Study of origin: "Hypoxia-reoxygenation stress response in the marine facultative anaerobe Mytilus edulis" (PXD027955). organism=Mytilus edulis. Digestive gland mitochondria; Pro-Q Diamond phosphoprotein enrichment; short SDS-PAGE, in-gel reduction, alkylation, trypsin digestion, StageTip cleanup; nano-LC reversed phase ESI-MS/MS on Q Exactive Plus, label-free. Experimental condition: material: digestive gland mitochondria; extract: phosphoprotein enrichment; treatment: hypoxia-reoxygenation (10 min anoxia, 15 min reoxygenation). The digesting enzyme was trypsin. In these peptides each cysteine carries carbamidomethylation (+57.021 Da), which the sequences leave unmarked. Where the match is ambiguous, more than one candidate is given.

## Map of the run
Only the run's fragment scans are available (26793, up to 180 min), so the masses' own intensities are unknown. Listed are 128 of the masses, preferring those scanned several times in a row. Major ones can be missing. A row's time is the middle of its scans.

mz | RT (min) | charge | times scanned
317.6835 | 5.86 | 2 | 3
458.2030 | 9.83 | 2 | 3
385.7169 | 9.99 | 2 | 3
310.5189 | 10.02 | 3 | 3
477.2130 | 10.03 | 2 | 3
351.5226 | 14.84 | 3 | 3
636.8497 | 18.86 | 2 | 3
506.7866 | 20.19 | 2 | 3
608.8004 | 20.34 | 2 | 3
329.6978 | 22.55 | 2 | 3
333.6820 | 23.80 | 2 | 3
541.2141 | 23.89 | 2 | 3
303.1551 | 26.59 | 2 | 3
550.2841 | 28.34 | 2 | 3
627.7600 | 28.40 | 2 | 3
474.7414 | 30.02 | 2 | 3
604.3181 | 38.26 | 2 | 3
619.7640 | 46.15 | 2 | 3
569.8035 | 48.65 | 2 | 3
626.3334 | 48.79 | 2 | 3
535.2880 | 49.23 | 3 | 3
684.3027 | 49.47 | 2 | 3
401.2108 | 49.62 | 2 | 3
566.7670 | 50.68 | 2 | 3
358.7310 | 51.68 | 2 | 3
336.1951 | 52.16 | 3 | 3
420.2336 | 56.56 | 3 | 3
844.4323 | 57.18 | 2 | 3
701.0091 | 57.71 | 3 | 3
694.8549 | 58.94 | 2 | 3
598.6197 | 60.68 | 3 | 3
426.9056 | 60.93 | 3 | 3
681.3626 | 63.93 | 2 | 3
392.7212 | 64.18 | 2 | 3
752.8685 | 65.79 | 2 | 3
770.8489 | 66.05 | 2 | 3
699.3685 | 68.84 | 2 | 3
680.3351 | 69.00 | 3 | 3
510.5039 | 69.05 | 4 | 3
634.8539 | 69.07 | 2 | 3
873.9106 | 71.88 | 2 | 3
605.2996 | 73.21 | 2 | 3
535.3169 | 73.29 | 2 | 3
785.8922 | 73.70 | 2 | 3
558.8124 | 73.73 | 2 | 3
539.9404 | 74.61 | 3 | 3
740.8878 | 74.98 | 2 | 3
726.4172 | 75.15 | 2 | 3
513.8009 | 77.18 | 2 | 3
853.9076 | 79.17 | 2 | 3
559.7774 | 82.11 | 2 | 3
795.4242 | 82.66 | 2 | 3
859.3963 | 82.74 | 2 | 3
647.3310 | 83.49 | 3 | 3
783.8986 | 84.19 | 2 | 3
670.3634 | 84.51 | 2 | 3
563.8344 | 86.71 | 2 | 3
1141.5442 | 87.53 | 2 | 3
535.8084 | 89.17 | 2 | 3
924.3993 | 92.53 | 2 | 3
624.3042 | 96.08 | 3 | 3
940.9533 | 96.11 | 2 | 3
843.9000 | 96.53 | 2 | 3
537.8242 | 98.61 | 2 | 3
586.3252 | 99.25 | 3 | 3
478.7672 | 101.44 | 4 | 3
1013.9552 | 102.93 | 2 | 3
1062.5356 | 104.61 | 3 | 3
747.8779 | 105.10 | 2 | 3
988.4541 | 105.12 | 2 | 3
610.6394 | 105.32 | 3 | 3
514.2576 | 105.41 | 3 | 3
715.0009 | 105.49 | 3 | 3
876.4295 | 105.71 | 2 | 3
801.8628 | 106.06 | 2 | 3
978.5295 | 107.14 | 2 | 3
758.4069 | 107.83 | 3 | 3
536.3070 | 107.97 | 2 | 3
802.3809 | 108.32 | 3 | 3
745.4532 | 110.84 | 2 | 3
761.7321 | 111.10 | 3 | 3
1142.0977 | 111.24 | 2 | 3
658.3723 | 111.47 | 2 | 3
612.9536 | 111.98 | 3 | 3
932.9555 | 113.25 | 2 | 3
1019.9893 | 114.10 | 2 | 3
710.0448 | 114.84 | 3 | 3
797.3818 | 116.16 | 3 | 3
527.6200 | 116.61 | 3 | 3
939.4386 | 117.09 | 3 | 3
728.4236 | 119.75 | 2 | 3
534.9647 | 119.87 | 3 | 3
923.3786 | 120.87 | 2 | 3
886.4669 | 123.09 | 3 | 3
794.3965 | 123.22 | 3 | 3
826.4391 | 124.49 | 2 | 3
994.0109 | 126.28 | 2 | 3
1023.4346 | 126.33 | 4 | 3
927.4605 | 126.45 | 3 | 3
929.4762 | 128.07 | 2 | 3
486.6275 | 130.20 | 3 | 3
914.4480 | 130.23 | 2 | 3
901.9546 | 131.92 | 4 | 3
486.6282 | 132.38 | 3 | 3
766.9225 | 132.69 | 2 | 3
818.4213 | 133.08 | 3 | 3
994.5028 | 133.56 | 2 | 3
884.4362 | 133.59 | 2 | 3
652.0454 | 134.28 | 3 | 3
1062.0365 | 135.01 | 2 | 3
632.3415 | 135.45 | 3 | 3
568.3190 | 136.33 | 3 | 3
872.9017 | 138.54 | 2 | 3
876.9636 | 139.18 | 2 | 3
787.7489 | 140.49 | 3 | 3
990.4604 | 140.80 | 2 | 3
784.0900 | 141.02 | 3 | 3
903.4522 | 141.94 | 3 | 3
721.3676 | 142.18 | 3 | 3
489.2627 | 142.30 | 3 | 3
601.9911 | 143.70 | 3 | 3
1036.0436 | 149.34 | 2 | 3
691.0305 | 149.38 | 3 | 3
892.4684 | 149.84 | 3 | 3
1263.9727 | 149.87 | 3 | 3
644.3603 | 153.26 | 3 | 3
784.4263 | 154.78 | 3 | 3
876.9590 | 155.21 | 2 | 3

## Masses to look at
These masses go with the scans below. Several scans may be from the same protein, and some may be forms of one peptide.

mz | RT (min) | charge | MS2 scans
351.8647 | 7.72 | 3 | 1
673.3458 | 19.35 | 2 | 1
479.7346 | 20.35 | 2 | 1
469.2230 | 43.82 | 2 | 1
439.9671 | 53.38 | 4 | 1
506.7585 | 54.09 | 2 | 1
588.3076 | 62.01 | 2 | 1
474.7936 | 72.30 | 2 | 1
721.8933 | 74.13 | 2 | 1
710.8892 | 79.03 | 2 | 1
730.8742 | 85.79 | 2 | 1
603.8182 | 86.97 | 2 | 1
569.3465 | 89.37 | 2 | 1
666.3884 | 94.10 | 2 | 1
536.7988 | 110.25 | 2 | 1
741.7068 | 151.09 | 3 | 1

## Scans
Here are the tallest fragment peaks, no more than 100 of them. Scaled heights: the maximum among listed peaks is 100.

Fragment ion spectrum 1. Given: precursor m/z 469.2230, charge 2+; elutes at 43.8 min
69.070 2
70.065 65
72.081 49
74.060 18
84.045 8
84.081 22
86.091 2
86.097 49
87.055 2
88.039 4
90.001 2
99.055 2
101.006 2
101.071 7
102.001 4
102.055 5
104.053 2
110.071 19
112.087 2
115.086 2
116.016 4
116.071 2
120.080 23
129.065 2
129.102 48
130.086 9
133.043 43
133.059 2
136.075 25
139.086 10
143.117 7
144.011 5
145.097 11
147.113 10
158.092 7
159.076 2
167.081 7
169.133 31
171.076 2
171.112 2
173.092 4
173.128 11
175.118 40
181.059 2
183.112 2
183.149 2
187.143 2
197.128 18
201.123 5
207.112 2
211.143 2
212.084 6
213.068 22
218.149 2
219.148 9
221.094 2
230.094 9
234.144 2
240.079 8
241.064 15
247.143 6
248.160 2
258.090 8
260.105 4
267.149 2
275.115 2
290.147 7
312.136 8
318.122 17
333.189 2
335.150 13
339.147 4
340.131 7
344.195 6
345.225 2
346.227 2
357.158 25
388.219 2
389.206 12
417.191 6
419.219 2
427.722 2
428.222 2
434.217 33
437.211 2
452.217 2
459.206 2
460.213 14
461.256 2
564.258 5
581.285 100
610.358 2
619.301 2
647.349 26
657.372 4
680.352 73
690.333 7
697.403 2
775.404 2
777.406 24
Candidate sequences: {"CPVFVCR": "very strong"}
Source protein: UspA domain-containing protein (MEDL_44993, A0A8S3TPE3)
Annotated peaks: y1 (175.118), y2 (335.150), y3 (434.217), y4 (581.285), y5 (680.352), y6 (777.406), y6++ (389.206), b2 (258.090), b3 (357.158), y1-NH3 (158.092), y2-NH3 (318.122), y3-NH3 (417.191), y4-NH3 (564.258), b2-H2O (240.079), b3-H2O (339.147), a1 (133.043), a2 (230.094), p-H2O++ (460.213), internal-PV-CO (169.133), internal-PV (197.128), internal-VF-CO (219.148), internal-VF (247.143), internal-VC (260.105), internal-PVF (344.195), immonium P (70.065), immonium V (72.081), immonium R-NH3 (112.087), immonium F (120.080)

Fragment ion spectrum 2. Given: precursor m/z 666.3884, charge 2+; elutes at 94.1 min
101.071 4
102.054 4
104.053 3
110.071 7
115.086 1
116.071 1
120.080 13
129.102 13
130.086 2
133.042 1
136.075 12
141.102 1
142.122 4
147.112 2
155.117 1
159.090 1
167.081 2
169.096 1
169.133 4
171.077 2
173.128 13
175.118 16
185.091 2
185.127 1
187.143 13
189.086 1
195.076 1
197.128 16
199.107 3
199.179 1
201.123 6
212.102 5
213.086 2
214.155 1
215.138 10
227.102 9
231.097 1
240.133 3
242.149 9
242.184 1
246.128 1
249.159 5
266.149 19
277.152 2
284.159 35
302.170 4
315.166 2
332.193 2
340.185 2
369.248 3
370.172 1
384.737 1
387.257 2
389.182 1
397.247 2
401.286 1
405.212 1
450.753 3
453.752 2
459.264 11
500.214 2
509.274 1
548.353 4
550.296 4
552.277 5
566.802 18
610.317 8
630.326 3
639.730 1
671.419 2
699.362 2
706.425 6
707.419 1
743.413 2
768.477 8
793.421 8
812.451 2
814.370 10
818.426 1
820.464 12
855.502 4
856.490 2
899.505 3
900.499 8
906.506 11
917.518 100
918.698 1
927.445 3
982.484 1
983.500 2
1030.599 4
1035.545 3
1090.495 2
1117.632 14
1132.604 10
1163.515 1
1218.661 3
Candidate sequences: {"LTSLPNGTFLIR": "very strong"}
Source protein: VAV (MEDL_67046, A0A8S3VDH0)
Annotated peaks: y1 (175.118), y3 (401.286), y4 (548.353), y6 (706.425), y7 (820.464), y8 (917.518), y8++ (459.264), y9 (1030.599), y10 (1117.632), b2 (215.138), b3 (302.170), y8-H2O (899.505), y8-NH3 (900.499), y8-NH3++ (450.753), b2-H2O (197.128), b3-H2O (284.159), b4-H2O (397.247), a2 (187.143), internal-TS-H2O (171.077), internal-SL-CO (173.128), internal-TS (189.086), internal-SL (201.123), internal-PN (212.102), internal-PNGT (370.172), internal-PNGTFL (630.326), immonium F (120.080)
Looks chimeric with: ALKEAADIMAQSPAAIQLR, charge 3, m/z 666.37; its peaks: b2 (185.127), y6 (671.419), b7 (699.362), b8 (812.451), y8 (855.502)

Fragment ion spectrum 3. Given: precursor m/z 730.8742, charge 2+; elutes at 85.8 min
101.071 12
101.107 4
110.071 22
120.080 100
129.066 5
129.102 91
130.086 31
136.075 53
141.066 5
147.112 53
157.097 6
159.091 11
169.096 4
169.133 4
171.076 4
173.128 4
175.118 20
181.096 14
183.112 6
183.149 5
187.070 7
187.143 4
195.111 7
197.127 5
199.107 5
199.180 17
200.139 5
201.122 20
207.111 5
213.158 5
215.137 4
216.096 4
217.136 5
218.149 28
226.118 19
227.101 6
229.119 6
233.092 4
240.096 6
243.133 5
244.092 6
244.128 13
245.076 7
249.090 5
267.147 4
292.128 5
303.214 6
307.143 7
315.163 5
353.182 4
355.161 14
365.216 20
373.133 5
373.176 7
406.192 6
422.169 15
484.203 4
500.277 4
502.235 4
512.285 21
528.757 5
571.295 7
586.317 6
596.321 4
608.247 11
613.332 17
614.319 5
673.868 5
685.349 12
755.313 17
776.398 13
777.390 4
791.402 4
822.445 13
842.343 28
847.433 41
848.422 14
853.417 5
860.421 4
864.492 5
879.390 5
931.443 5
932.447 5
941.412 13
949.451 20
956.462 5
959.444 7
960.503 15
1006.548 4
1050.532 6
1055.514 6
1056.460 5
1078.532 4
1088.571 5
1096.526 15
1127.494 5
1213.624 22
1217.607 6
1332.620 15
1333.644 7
Candidate sequences: {"KDEQIAYTFFAK": "very strong"}
Source protein: VAV (MEDL_67046, A0A8S3VDH0)
Annotated peaks: y1 (147.112), y2 (218.149), y3 (365.216), y4 (512.285), y5 (613.332), y6 (776.398), y7 (847.433), y8 (960.503), y9 (1088.571), y10 (1217.607), b2 (244.128), b3 (373.176), b5 (614.319), b6 (685.349), b7 (848.422), b8 (949.451), b9 (1096.526), y1-H2O (129.102), y1-NH3 (130.086), y2-H2O (200.139), y2-NH3 (201.122), b2-H2O (226.118), b2-NH3 (227.101), b3-H2O (355.161), b4-NH3 (484.203), b8-H2O (931.443), a1 (101.107), a5 (586.317), internal-DE (245.076), internal-DEQ (373.133), immonium Q (101.071), immonium F (120.080), immonium Y (136.075), b8-H2O iso1 (932.447)

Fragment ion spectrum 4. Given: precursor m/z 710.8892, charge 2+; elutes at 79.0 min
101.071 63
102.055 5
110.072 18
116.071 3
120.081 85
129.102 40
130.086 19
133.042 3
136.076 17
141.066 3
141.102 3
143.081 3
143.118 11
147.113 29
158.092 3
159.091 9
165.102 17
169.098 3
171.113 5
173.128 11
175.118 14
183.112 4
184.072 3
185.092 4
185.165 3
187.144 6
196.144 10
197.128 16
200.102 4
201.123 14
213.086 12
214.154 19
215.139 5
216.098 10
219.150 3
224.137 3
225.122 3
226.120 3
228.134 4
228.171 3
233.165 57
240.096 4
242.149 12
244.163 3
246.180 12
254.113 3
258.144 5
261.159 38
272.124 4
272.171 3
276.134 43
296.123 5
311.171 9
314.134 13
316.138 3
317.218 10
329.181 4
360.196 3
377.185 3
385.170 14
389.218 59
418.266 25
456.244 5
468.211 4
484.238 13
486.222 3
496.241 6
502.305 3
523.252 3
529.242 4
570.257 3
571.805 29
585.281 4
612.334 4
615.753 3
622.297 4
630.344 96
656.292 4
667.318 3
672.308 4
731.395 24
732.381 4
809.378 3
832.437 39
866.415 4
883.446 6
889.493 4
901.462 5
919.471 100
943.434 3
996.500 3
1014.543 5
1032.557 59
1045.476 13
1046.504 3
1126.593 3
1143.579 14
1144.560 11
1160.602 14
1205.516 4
Candidate sequences: unassigned

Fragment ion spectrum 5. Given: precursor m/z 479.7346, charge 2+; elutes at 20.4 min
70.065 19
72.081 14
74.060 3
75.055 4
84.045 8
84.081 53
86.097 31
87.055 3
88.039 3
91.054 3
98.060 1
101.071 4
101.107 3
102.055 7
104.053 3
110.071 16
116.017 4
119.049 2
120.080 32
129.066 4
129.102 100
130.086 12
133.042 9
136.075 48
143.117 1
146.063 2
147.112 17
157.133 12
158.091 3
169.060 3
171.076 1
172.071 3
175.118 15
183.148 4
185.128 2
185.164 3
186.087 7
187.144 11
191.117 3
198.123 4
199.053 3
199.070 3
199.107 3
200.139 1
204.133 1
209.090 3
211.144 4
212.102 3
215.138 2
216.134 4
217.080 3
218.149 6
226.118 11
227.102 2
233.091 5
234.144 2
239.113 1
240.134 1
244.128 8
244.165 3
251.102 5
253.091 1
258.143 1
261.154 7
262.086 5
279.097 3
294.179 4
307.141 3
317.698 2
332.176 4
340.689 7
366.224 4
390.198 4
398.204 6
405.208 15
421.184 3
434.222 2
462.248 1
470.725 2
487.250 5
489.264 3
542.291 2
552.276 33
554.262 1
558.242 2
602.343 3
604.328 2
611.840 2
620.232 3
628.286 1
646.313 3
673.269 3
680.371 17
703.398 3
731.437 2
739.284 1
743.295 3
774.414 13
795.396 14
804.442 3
Candidate sequences: {"YDKFTER": "very strong"}
Source protein: DNAH (MEDL_44628, A0A8S3TJY6)
Annotated peaks: y1 (175.118), y3 (405.208), y4 (552.276), y5 (680.371), y5++ (340.689), y6 (795.396), y6++ (398.204), b2 (279.097), b4 (554.262), y1-NH3 (158.091), y5-NH3++ (332.176), a2 (251.102), p-H2O++ (470.725), immonium T (74.060), immonium E-H2O (84.045), immonium K-NH3 (84.081), immonium D (88.039), immonium K (101.107), immonium E (102.055), immonium F (120.080), immonium Y (136.075)

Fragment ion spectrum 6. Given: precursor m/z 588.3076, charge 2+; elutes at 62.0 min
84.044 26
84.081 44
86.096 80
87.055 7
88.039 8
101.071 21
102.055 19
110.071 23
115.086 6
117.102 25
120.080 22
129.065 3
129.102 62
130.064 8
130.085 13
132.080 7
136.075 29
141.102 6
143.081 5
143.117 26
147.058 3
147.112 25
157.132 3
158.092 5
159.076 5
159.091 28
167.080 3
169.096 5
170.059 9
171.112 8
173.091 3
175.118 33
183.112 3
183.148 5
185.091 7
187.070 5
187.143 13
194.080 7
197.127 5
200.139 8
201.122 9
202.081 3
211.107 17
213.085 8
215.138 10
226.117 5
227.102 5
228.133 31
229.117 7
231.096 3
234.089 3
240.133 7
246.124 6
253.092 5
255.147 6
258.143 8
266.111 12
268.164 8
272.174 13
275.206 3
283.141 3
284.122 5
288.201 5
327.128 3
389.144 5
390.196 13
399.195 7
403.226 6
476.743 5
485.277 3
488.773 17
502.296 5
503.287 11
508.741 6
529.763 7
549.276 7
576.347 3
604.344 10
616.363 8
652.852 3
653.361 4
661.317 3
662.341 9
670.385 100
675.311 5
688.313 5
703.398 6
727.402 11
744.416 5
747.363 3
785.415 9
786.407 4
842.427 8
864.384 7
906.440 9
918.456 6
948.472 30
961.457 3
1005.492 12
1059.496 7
Candidate sequences: {"VQYDPAVIDR": "very strong"}
Source protein: ASCC3 (MEDL_57203, A0A8S3UG13)
Annotated peaks: y1 (175.118), y3 (403.226), y4 (502.296), y6 (670.385), y7 (785.415), y8 (948.472), b2 (228.133), y1-NH3 (158.092), y6-NH3 (653.361), y9-NH3 (1059.496), y9-H2O++ (529.763), b2-NH3 (211.107), a2 (200.139), internal-PAV (268.164), internal-DPA (284.122), immonium Q-NH3 (84.044), immonium L/I (86.096), immonium D (88.039), immonium Q (101.071), immonium Y (136.075)

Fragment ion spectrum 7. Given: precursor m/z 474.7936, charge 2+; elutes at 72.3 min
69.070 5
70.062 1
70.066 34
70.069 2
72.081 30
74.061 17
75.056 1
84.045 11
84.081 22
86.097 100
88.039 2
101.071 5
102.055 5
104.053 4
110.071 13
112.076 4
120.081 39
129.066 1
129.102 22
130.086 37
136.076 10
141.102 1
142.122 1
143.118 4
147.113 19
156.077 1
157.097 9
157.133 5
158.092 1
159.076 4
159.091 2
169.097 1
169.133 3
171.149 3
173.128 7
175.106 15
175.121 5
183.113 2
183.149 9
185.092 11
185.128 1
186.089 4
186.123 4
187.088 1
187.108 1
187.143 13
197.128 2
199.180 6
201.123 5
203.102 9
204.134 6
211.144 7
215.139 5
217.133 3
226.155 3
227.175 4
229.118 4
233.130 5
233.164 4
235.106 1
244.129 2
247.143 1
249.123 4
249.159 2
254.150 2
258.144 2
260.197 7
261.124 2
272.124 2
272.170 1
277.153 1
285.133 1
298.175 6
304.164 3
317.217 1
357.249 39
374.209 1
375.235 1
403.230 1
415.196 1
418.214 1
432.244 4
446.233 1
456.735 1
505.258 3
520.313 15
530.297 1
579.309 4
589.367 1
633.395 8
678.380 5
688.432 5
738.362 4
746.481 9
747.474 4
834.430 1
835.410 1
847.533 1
Candidate sequences: {"TTLLYPIK": "very strong"}
Source protein: VAV (MEDL_67046, A0A8S3VDH0)
Annotated peaks: y1 (147.113), y2 (260.197), y3 (357.249), y4 (520.313), y5 (633.395), y6 (746.481), y7 (847.533), b2 (203.102), y1-H2O (129.102), y1-NH3 (130.086), b2-H2O (185.092), b3-H2O (298.175), a1 (74.061), a2 (175.106), internal-PI-CO (183.149), internal-TL-CO (187.143), internal-TL-H2O (197.128), internal-LL-CO (199.180), internal-PI (211.144), internal-TL (215.139), internal-LL (227.175), internal-YP-CO (233.130), internal-LY-CO (249.159), internal-YP (261.124), internal-LY (277.153), internal-LYP (374.209), immonium P (70.066), immonium K-NH3 (84.081), immonium L/I (86.097), immonium Y (136.076)
Looks chimeric with: DGVVFGVEK, charge 2, m/z 475.25; its peaks: b3 (272.124), y4 (432.244), y5 (579.309), y6 (678.380)

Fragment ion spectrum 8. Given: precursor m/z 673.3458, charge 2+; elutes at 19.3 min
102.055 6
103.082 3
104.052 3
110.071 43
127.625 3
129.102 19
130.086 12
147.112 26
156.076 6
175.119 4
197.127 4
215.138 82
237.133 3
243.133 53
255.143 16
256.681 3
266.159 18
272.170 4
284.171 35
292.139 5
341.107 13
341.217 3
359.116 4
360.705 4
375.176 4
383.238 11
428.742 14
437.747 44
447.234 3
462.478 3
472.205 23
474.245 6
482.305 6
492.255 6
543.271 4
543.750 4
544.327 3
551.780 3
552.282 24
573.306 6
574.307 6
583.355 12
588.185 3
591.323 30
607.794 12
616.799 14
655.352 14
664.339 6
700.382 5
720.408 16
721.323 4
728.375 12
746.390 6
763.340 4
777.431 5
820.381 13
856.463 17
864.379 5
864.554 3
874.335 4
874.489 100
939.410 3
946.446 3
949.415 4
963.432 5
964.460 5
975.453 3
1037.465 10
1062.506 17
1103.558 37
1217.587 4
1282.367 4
Candidate sequences: {"LEGGDPGHTVVHK": "very strong"}
Source protein: UspA domain-containing protein (MEDL_44993, A0A8S3TPE3)
Annotated peaks: y1 (147.112), y2 (284.171), y3 (383.238), y4 (482.305), y5 (583.355), y6 (720.408), y6++ (360.705), y7 (777.431), y8 (874.489), y8++ (437.747), y11 (1103.558), y11++ (552.282), y12++ (616.799), b2 (243.133), b5 (472.205), b8 (763.340), b9 (864.379), b11 (1062.506), y1-H2O (129.102), y1-NH3 (130.086), y2-H2O (266.159), y8-H2O (856.463), y8-H2O++ (428.742), y11-H2O++ (543.271), y12-H2O++ (607.794), a2 (215.138), p-H2O++ (664.339), internal-VH (237.133), internal-PGH (292.139), internal-EGGD (359.116), internal-PGHTV (492.255), internal-PGHTVV (591.323), immonium E (102.055), immonium H (110.071)

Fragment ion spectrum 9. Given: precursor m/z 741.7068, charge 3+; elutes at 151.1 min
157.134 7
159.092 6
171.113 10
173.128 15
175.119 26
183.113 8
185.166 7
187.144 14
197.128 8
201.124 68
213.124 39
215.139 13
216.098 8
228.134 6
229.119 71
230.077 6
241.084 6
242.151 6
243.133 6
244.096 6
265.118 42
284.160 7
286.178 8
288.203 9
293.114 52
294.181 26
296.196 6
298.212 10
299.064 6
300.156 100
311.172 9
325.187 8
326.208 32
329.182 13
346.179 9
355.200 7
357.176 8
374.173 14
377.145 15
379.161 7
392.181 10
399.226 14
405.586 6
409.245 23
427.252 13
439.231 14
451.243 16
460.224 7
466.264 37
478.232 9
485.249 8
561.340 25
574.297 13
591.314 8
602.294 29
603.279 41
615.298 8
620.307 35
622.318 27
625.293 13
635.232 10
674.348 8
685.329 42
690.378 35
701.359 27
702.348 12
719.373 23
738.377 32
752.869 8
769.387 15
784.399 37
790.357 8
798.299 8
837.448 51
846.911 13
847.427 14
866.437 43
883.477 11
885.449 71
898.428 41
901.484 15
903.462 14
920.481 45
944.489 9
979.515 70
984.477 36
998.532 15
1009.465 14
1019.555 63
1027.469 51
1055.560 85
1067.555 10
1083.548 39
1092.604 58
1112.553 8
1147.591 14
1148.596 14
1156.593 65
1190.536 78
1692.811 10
Candidate sequences: {"QLSQYVVTIYEEFNDVFK via the M+1 peak": "very strong"}
Source protein: DNAH (MEDL_44628, A0A8S3TJY6)
Annotated peaks: y2 (294.181), y3++ (197.128), y5 (622.318), y6 (769.387), y7 (898.428), y8 (1027.469), y9 (1190.536), b2 (242.151), b3 (329.182), b5 (620.307), b6 (719.373), y8-H2O (1009.465), b3-H2O (311.172), b4-H2O (439.231), b5-H2O (602.294), b5-NH3 (603.279), b6-H2O (701.359), b6-NH3 (702.348), b8-H2O (901.484), internal-FND (377.145), internal-SQY (379.161), internal-SQYV (478.232)

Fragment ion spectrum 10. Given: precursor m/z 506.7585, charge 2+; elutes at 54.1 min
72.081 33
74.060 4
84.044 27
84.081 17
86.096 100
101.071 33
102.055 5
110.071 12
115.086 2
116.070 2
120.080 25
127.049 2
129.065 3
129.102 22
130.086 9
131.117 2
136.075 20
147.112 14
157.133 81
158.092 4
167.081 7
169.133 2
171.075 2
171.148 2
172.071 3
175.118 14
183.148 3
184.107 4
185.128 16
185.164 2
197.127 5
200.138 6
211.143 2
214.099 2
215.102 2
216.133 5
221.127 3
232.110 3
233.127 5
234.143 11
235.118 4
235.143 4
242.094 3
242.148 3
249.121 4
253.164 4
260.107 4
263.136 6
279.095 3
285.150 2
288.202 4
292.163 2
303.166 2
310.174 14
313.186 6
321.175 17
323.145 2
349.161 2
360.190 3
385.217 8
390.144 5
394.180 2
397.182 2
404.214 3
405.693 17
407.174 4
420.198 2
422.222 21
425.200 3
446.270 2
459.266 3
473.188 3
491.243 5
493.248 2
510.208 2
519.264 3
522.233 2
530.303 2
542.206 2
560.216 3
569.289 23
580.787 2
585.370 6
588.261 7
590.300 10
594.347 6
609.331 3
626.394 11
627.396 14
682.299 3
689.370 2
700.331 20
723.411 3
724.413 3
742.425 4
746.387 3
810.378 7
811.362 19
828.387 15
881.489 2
Candidate sequences: {"AIQMFTSSK": "very strong"}
Source protein: CALCR (MEDL_32864, A0A8S3SFC9)
Annotated peaks: y1 (147.112), y2 (234.143), y3 (321.175), y4 (422.222), y5 (569.289), y5++ (285.150), y6 (700.331), y7 (828.387), b2 (185.128), b3 (313.186), y1-H2O (129.102), y1-NH3 (130.086), y2-H2O (216.133), y3-H2O (303.166), y4-H2O (404.214), y7-H2O (810.378), y7-NH3 (811.362), y7-H2O++ (405.693), a2 (157.133), internal-FT-CO (221.127), internal-QM-CO (232.110), internal-IQ (242.148), internal-FT (249.121), internal-QM (260.107), internal-QMF (407.174), immonium T (74.060), immonium Q-NH3 (84.044), immonium K-NH3 (84.081), immonium L/I (86.096), immonium Q (101.071), immonium F (120.080)
Looks chimeric with: VPHNAAVQIYDYK, charge 3, m/z 506.60; its peaks: b2 (197.127), y2 (310.174), y3 (425.200), b5 (519.264), y4 (588.261), b6 (590.300), b7 (689.370)

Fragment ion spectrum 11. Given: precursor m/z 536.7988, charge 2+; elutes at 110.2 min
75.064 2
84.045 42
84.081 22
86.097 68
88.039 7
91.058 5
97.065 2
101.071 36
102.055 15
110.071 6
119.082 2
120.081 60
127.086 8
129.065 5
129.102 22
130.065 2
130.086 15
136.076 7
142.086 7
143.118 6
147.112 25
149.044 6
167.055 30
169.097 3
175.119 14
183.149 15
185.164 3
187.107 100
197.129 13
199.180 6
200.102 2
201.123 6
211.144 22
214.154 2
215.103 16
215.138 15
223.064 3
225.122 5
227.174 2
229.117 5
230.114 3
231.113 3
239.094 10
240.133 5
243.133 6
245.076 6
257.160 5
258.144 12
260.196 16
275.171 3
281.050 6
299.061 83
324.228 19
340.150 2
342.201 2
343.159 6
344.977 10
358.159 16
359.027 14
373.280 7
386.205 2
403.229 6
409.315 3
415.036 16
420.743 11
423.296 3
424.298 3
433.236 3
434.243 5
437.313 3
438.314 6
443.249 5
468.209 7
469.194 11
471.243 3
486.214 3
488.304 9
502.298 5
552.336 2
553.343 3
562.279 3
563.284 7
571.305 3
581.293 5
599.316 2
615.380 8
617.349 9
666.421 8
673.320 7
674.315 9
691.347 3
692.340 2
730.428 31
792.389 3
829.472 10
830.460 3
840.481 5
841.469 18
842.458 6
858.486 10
Candidate sequences: {"DVQLEDILK": "very strong"}
Source protein: ABCD3 (MEDL_44798, A0A8S3TQM2)
Annotated peaks: y1 (147.112), y2 (260.196), y3 (373.280), y4 (488.304), y5 (617.349), y6 (730.428), y7 (858.486), b2 (215.103), b3 (343.159), y1-H2O (129.102), y1-NH3 (130.086), y7-H2O (840.481), y7-NH3 (841.469), y7-H2O++ (420.743), a1 (88.039), a2 (187.107), internal-LED-H2O (340.150), internal-DIL (342.201), internal-LED (358.159), internal-LEDI (471.243), immonium E-H2O (84.045), immonium K-NH3 (84.081), immonium L/I (86.097), immonium Q (101.071), immonium E (102.055)

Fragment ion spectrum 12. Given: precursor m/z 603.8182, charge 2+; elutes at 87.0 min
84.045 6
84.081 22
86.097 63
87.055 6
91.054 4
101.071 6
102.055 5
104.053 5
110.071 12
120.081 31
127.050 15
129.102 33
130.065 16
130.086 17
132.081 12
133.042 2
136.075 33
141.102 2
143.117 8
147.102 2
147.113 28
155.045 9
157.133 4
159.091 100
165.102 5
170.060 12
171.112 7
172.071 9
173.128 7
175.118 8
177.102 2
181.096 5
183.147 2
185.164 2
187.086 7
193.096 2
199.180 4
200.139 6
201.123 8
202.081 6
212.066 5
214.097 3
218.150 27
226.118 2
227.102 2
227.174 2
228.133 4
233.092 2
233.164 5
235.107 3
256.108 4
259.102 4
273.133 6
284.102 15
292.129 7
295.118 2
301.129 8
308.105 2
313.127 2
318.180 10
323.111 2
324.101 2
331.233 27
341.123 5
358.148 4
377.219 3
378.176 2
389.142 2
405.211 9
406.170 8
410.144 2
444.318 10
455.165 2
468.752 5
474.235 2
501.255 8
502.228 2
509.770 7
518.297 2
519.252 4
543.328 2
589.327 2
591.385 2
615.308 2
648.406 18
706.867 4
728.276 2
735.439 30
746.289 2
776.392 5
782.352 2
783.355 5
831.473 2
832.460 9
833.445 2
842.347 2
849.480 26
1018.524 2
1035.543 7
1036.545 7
Candidate sequences: {"GNWNSGFILAK": "very strong"}
Source protein: VAV (MEDL_67046, A0A8S3VDH0)
Annotated peaks: y1 (147.113), y2 (218.150), y3 (331.233), y4 (444.318), y5 (591.385), y6 (648.406), y7 (735.439), y8 (849.480), b2 (172.071), b3 (358.148), y1-H2O (129.102), y1-NH3 (130.086), y2-H2O (200.139), y2-NH3 (201.123), y8-H2O (831.473), y8-NH3 (832.460), y9-NH3++ (509.770), b2-NH3 (155.045), b3-NH3 (341.123), b4-NH3 (455.165), b7-NH3 (746.289), internal-IL-CO (199.180), internal-NS (202.081), internal-IL (227.174), internal-NSG (259.102), internal-NW-CO (273.133), internal-SGF (292.129), internal-NW (301.129), internal-GFI (318.180), internal-SGFI (405.211), internal-NSGF (406.170), immonium K-NH3 (84.081), immonium L/I (86.097), immonium N (87.055), immonium F (120.081), immonium W (159.091)

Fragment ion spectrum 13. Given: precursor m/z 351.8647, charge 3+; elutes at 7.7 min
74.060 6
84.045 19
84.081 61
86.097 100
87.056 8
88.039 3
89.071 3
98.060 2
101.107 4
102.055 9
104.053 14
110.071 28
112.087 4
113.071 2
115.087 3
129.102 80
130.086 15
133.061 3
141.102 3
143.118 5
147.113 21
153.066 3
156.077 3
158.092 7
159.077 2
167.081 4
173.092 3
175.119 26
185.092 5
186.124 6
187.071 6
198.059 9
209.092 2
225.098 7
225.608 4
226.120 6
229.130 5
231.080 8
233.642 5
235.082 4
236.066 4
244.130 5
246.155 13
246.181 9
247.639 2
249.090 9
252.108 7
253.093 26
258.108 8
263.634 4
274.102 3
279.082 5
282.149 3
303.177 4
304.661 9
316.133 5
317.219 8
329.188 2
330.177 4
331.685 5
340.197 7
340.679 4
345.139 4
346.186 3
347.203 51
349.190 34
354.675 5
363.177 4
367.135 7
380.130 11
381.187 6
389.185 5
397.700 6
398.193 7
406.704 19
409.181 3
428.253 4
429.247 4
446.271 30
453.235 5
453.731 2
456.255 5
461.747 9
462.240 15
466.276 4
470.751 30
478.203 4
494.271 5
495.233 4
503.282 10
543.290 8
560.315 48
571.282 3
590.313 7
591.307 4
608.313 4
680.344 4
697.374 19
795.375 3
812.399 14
Candidate sequences: {"LKDHNVTAR": "very strong"}
Source protein: UspA domain-containing protein (MEDL_44993, A0A8S3TPE3)
Annotated peaks: y1 (175.119), y2 (246.155), y3 (347.203), y4 (446.271), y5 (560.315), y6 (697.374), y6++ (349.190), y7 (812.399), y7++ (406.704), y8++ (470.751), b4 (494.271), b4++ (247.639), b5 (608.313), b5++ (304.661), y1-NH3 (158.092), y2-NH3 (229.130), y3-NH3 (330.177), y4-NH3 (429.247), y5-NH3 (543.290), y6-NH3 (680.344), y6-NH3++ (340.679), y7-NH3 (795.375), y7-H2O++ (397.700), y7-NH3++ (398.193), y8-H2O++ (461.747), y8-NH3++ (462.240), a4 (466.276), p-NH3+++ (346.186), internal-TA (173.092), internal-DH-CO (225.098), internal-KD (244.130), internal-HN (252.108), internal-DH (253.093), internal-DHN (367.135), internal-KDH (381.187), internal-KDHN (495.233), immonium T (74.060), immonium K-NH3 (84.081), immonium L/I (86.097), immonium N (87.056), immonium D (88.039), immonium K (101.107), immonium H (110.071), immonium R-NH3 (112.087)

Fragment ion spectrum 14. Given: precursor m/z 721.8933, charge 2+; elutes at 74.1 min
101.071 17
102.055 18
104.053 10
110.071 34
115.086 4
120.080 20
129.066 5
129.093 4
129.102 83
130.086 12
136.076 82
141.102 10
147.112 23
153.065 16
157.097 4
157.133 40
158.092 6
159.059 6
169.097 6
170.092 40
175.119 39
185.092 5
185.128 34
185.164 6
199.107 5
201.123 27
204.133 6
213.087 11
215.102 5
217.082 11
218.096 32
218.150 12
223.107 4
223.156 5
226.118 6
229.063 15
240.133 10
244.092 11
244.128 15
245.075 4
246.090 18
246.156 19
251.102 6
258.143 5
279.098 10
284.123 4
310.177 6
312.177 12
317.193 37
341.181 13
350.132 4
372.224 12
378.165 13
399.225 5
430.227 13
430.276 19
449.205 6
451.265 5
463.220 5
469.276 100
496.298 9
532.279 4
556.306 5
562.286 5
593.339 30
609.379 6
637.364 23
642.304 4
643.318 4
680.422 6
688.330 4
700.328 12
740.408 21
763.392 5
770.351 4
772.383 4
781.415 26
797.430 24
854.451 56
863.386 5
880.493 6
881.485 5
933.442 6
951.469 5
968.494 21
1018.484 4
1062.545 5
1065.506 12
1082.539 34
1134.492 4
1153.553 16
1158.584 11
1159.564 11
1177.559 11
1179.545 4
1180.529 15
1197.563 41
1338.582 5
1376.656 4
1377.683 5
Candidate sequences: {"AIVDYVGSPAPPAGK via the M+1 peak": "very strong"}
Source protein: VAV (MEDL_67046, A0A8S3VDH0)
Annotated peaks: y1 (147.112), y2 (204.133), y4 (372.224), y5 (469.276), y7 (637.364), y9 (781.415), y10 (880.493), y12 (1158.584), b2 (185.128), b4 (399.225), b5 (562.286), y1-H2O (129.102), y1-NH3 (130.086), y3-NH3 (258.143), a2 (157.133), internal-PAG (226.118), internal-VGS (244.128), internal-VGSP (341.181), internal-VDY (378.165), immonium Y (136.076)

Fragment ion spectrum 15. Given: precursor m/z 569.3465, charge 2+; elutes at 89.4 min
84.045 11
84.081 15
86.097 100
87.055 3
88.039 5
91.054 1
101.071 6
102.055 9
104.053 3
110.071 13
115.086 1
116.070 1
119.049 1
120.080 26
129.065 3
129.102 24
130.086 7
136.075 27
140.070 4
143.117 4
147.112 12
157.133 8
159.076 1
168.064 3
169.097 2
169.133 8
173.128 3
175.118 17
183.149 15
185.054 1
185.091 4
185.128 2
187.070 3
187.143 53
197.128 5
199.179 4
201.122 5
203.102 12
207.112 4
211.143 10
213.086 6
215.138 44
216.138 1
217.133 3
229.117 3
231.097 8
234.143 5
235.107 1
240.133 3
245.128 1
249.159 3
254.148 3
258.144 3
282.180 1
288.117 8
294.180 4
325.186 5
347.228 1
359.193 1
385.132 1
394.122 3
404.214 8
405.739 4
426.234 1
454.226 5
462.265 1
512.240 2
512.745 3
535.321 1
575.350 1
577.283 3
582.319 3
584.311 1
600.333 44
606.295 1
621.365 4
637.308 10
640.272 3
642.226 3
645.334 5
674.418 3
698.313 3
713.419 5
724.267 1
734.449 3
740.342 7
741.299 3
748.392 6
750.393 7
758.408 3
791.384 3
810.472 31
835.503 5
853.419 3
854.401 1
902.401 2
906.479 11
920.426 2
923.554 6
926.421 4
Candidate sequences: {"TLLPLPVGAEK": "very strong"}
Source protein: DNAH (MEDL_44628, A0A8S3TJY6)
Annotated peaks: y1 (147.112), y4 (404.214), y6 (600.333), y7 (713.419), y8 (810.472), y8++ (405.739), y9 (923.554), b2 (215.138), y1-H2O (129.102), y1-NH3 (130.086), y2-H2O (258.144), y6-H2O (582.319), b2-H2O (197.128), a2 (187.143), internal-GA-CO (101.071), internal-GA (129.065), internal-LP-CO (183.149), internal-LP (211.143), internal-PVG (254.148), internal-PVGA (325.186), internal-PVGAE (454.226), internal-PLPVGA (535.321), immonium E-H2O (84.045), immonium K-NH3 (84.081), immonium L/I (86.097), immonium E (102.055)

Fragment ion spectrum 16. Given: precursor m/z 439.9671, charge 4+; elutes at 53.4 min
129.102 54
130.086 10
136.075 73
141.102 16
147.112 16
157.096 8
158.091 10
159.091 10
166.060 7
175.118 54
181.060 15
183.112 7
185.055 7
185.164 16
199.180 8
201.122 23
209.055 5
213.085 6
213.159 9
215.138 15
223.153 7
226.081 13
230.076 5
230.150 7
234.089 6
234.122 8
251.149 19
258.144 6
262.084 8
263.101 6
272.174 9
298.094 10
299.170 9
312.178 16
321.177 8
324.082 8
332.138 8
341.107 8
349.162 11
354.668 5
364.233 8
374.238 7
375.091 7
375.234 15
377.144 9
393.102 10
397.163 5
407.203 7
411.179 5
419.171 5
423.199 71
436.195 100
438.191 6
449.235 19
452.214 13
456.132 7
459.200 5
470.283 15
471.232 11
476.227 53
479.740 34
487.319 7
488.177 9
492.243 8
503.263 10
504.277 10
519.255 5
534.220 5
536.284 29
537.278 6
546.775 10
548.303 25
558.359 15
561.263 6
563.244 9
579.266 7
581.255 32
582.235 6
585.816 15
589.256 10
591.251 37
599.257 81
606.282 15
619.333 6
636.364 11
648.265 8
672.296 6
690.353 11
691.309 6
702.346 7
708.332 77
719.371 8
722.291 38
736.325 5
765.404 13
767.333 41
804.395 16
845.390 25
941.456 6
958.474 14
Candidate sequences: {"ENDDIVILHCVHHR": "very strong"}
Source protein: UspA domain-containing protein (MEDL_44993, A0A8S3TPE3)
Annotated peaks: y1 (175.118), y2 (312.178), y3 (449.235), y4 (548.303), y5 (708.332), y5++ (354.668), y6 (845.390), y6++ (423.199), y7 (958.474), y7++ (479.740), y8++ (536.284), y9++ (585.816), y1-NH3 (158.091), y5-NH3 (691.309), y7-NH3 (941.456), y7-NH3++ (471.232), b2-H2O (226.081), b3-H2O (341.107), b4-H2O (456.132), internal-ILH (364.233), internal-HCV (397.163), internal-LHC (411.179), internal-HCVH (534.220)

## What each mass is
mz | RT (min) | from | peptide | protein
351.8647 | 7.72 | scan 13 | LKDHNVTAR | UspA domain-containing protein (A0A8S3TPE3)
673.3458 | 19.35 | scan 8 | LEGGDPGHTVVHK | UspA domain-containing protein (A0A8S3TPE3)
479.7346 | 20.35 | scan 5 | YDKFTER | DNAH (A0A8S3TJY6)
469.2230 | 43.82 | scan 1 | CPVFVCR | UspA domain-containing protein (A0A8S3TPE3)
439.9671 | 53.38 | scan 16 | ENDDIVILHCVHHR | UspA domain-containing protein (A0A8S3TPE3)
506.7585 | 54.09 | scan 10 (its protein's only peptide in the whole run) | AIQMFTSSK | CALCR (A0A8S3SFC9) (rests on one peptide)
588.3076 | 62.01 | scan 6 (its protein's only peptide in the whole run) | VQYDPAVIDR | ASCC3 (A0A8S3UG13) (rests on one peptide)
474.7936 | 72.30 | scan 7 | TTLLYPIK | VAV (A0A8S3VDH0)
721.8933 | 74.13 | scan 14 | AIVDYVGSPAPPAGK via the M+1 peak | VAV (A0A8S3VDH0)
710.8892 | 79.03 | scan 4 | not assigned | -
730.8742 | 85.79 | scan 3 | KDEQIAYTFFAK | VAV (A0A8S3VDH0)
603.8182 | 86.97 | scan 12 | GNWNSGFILAK | VAV (A0A8S3VDH0)
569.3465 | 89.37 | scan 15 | TLLPLPVGAEK | DNAH (A0A8S3TJY6)
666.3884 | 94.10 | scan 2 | LTSLPNGTFLIR | VAV (A0A8S3VDH0)
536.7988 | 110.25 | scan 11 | DVQLEDILK | ABCD3 (A0A8S3TQM2)
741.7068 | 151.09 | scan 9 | QLSQYVVTIYEEFNDVFK via the M+1 peak | DNAH (A0A8S3TJY6)

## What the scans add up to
- Scans 1, 8, 13 and 16: 4 peptides of UspA domain-containing protein (MEDL_44993, A0A8S3TPE3). These scans cover residues 32-45, 84-92, 96-108 and 145-151 of its 152 residues.
- Scans 2, 3, 7, 12 and 14: 5 peptides of VAV (MEDL_67046, A0A8S3VDH0). These scans cover residues 492-514, 616-630, 739-750 and 816-823 of its 897 residues.
- Scans 5, 9 and 15: 3 peptides of DNAH (MEDL_44628, A0A8S3TJY6). These scans cover residues 164-174, 415-421 and 450-467 of its 754 residues.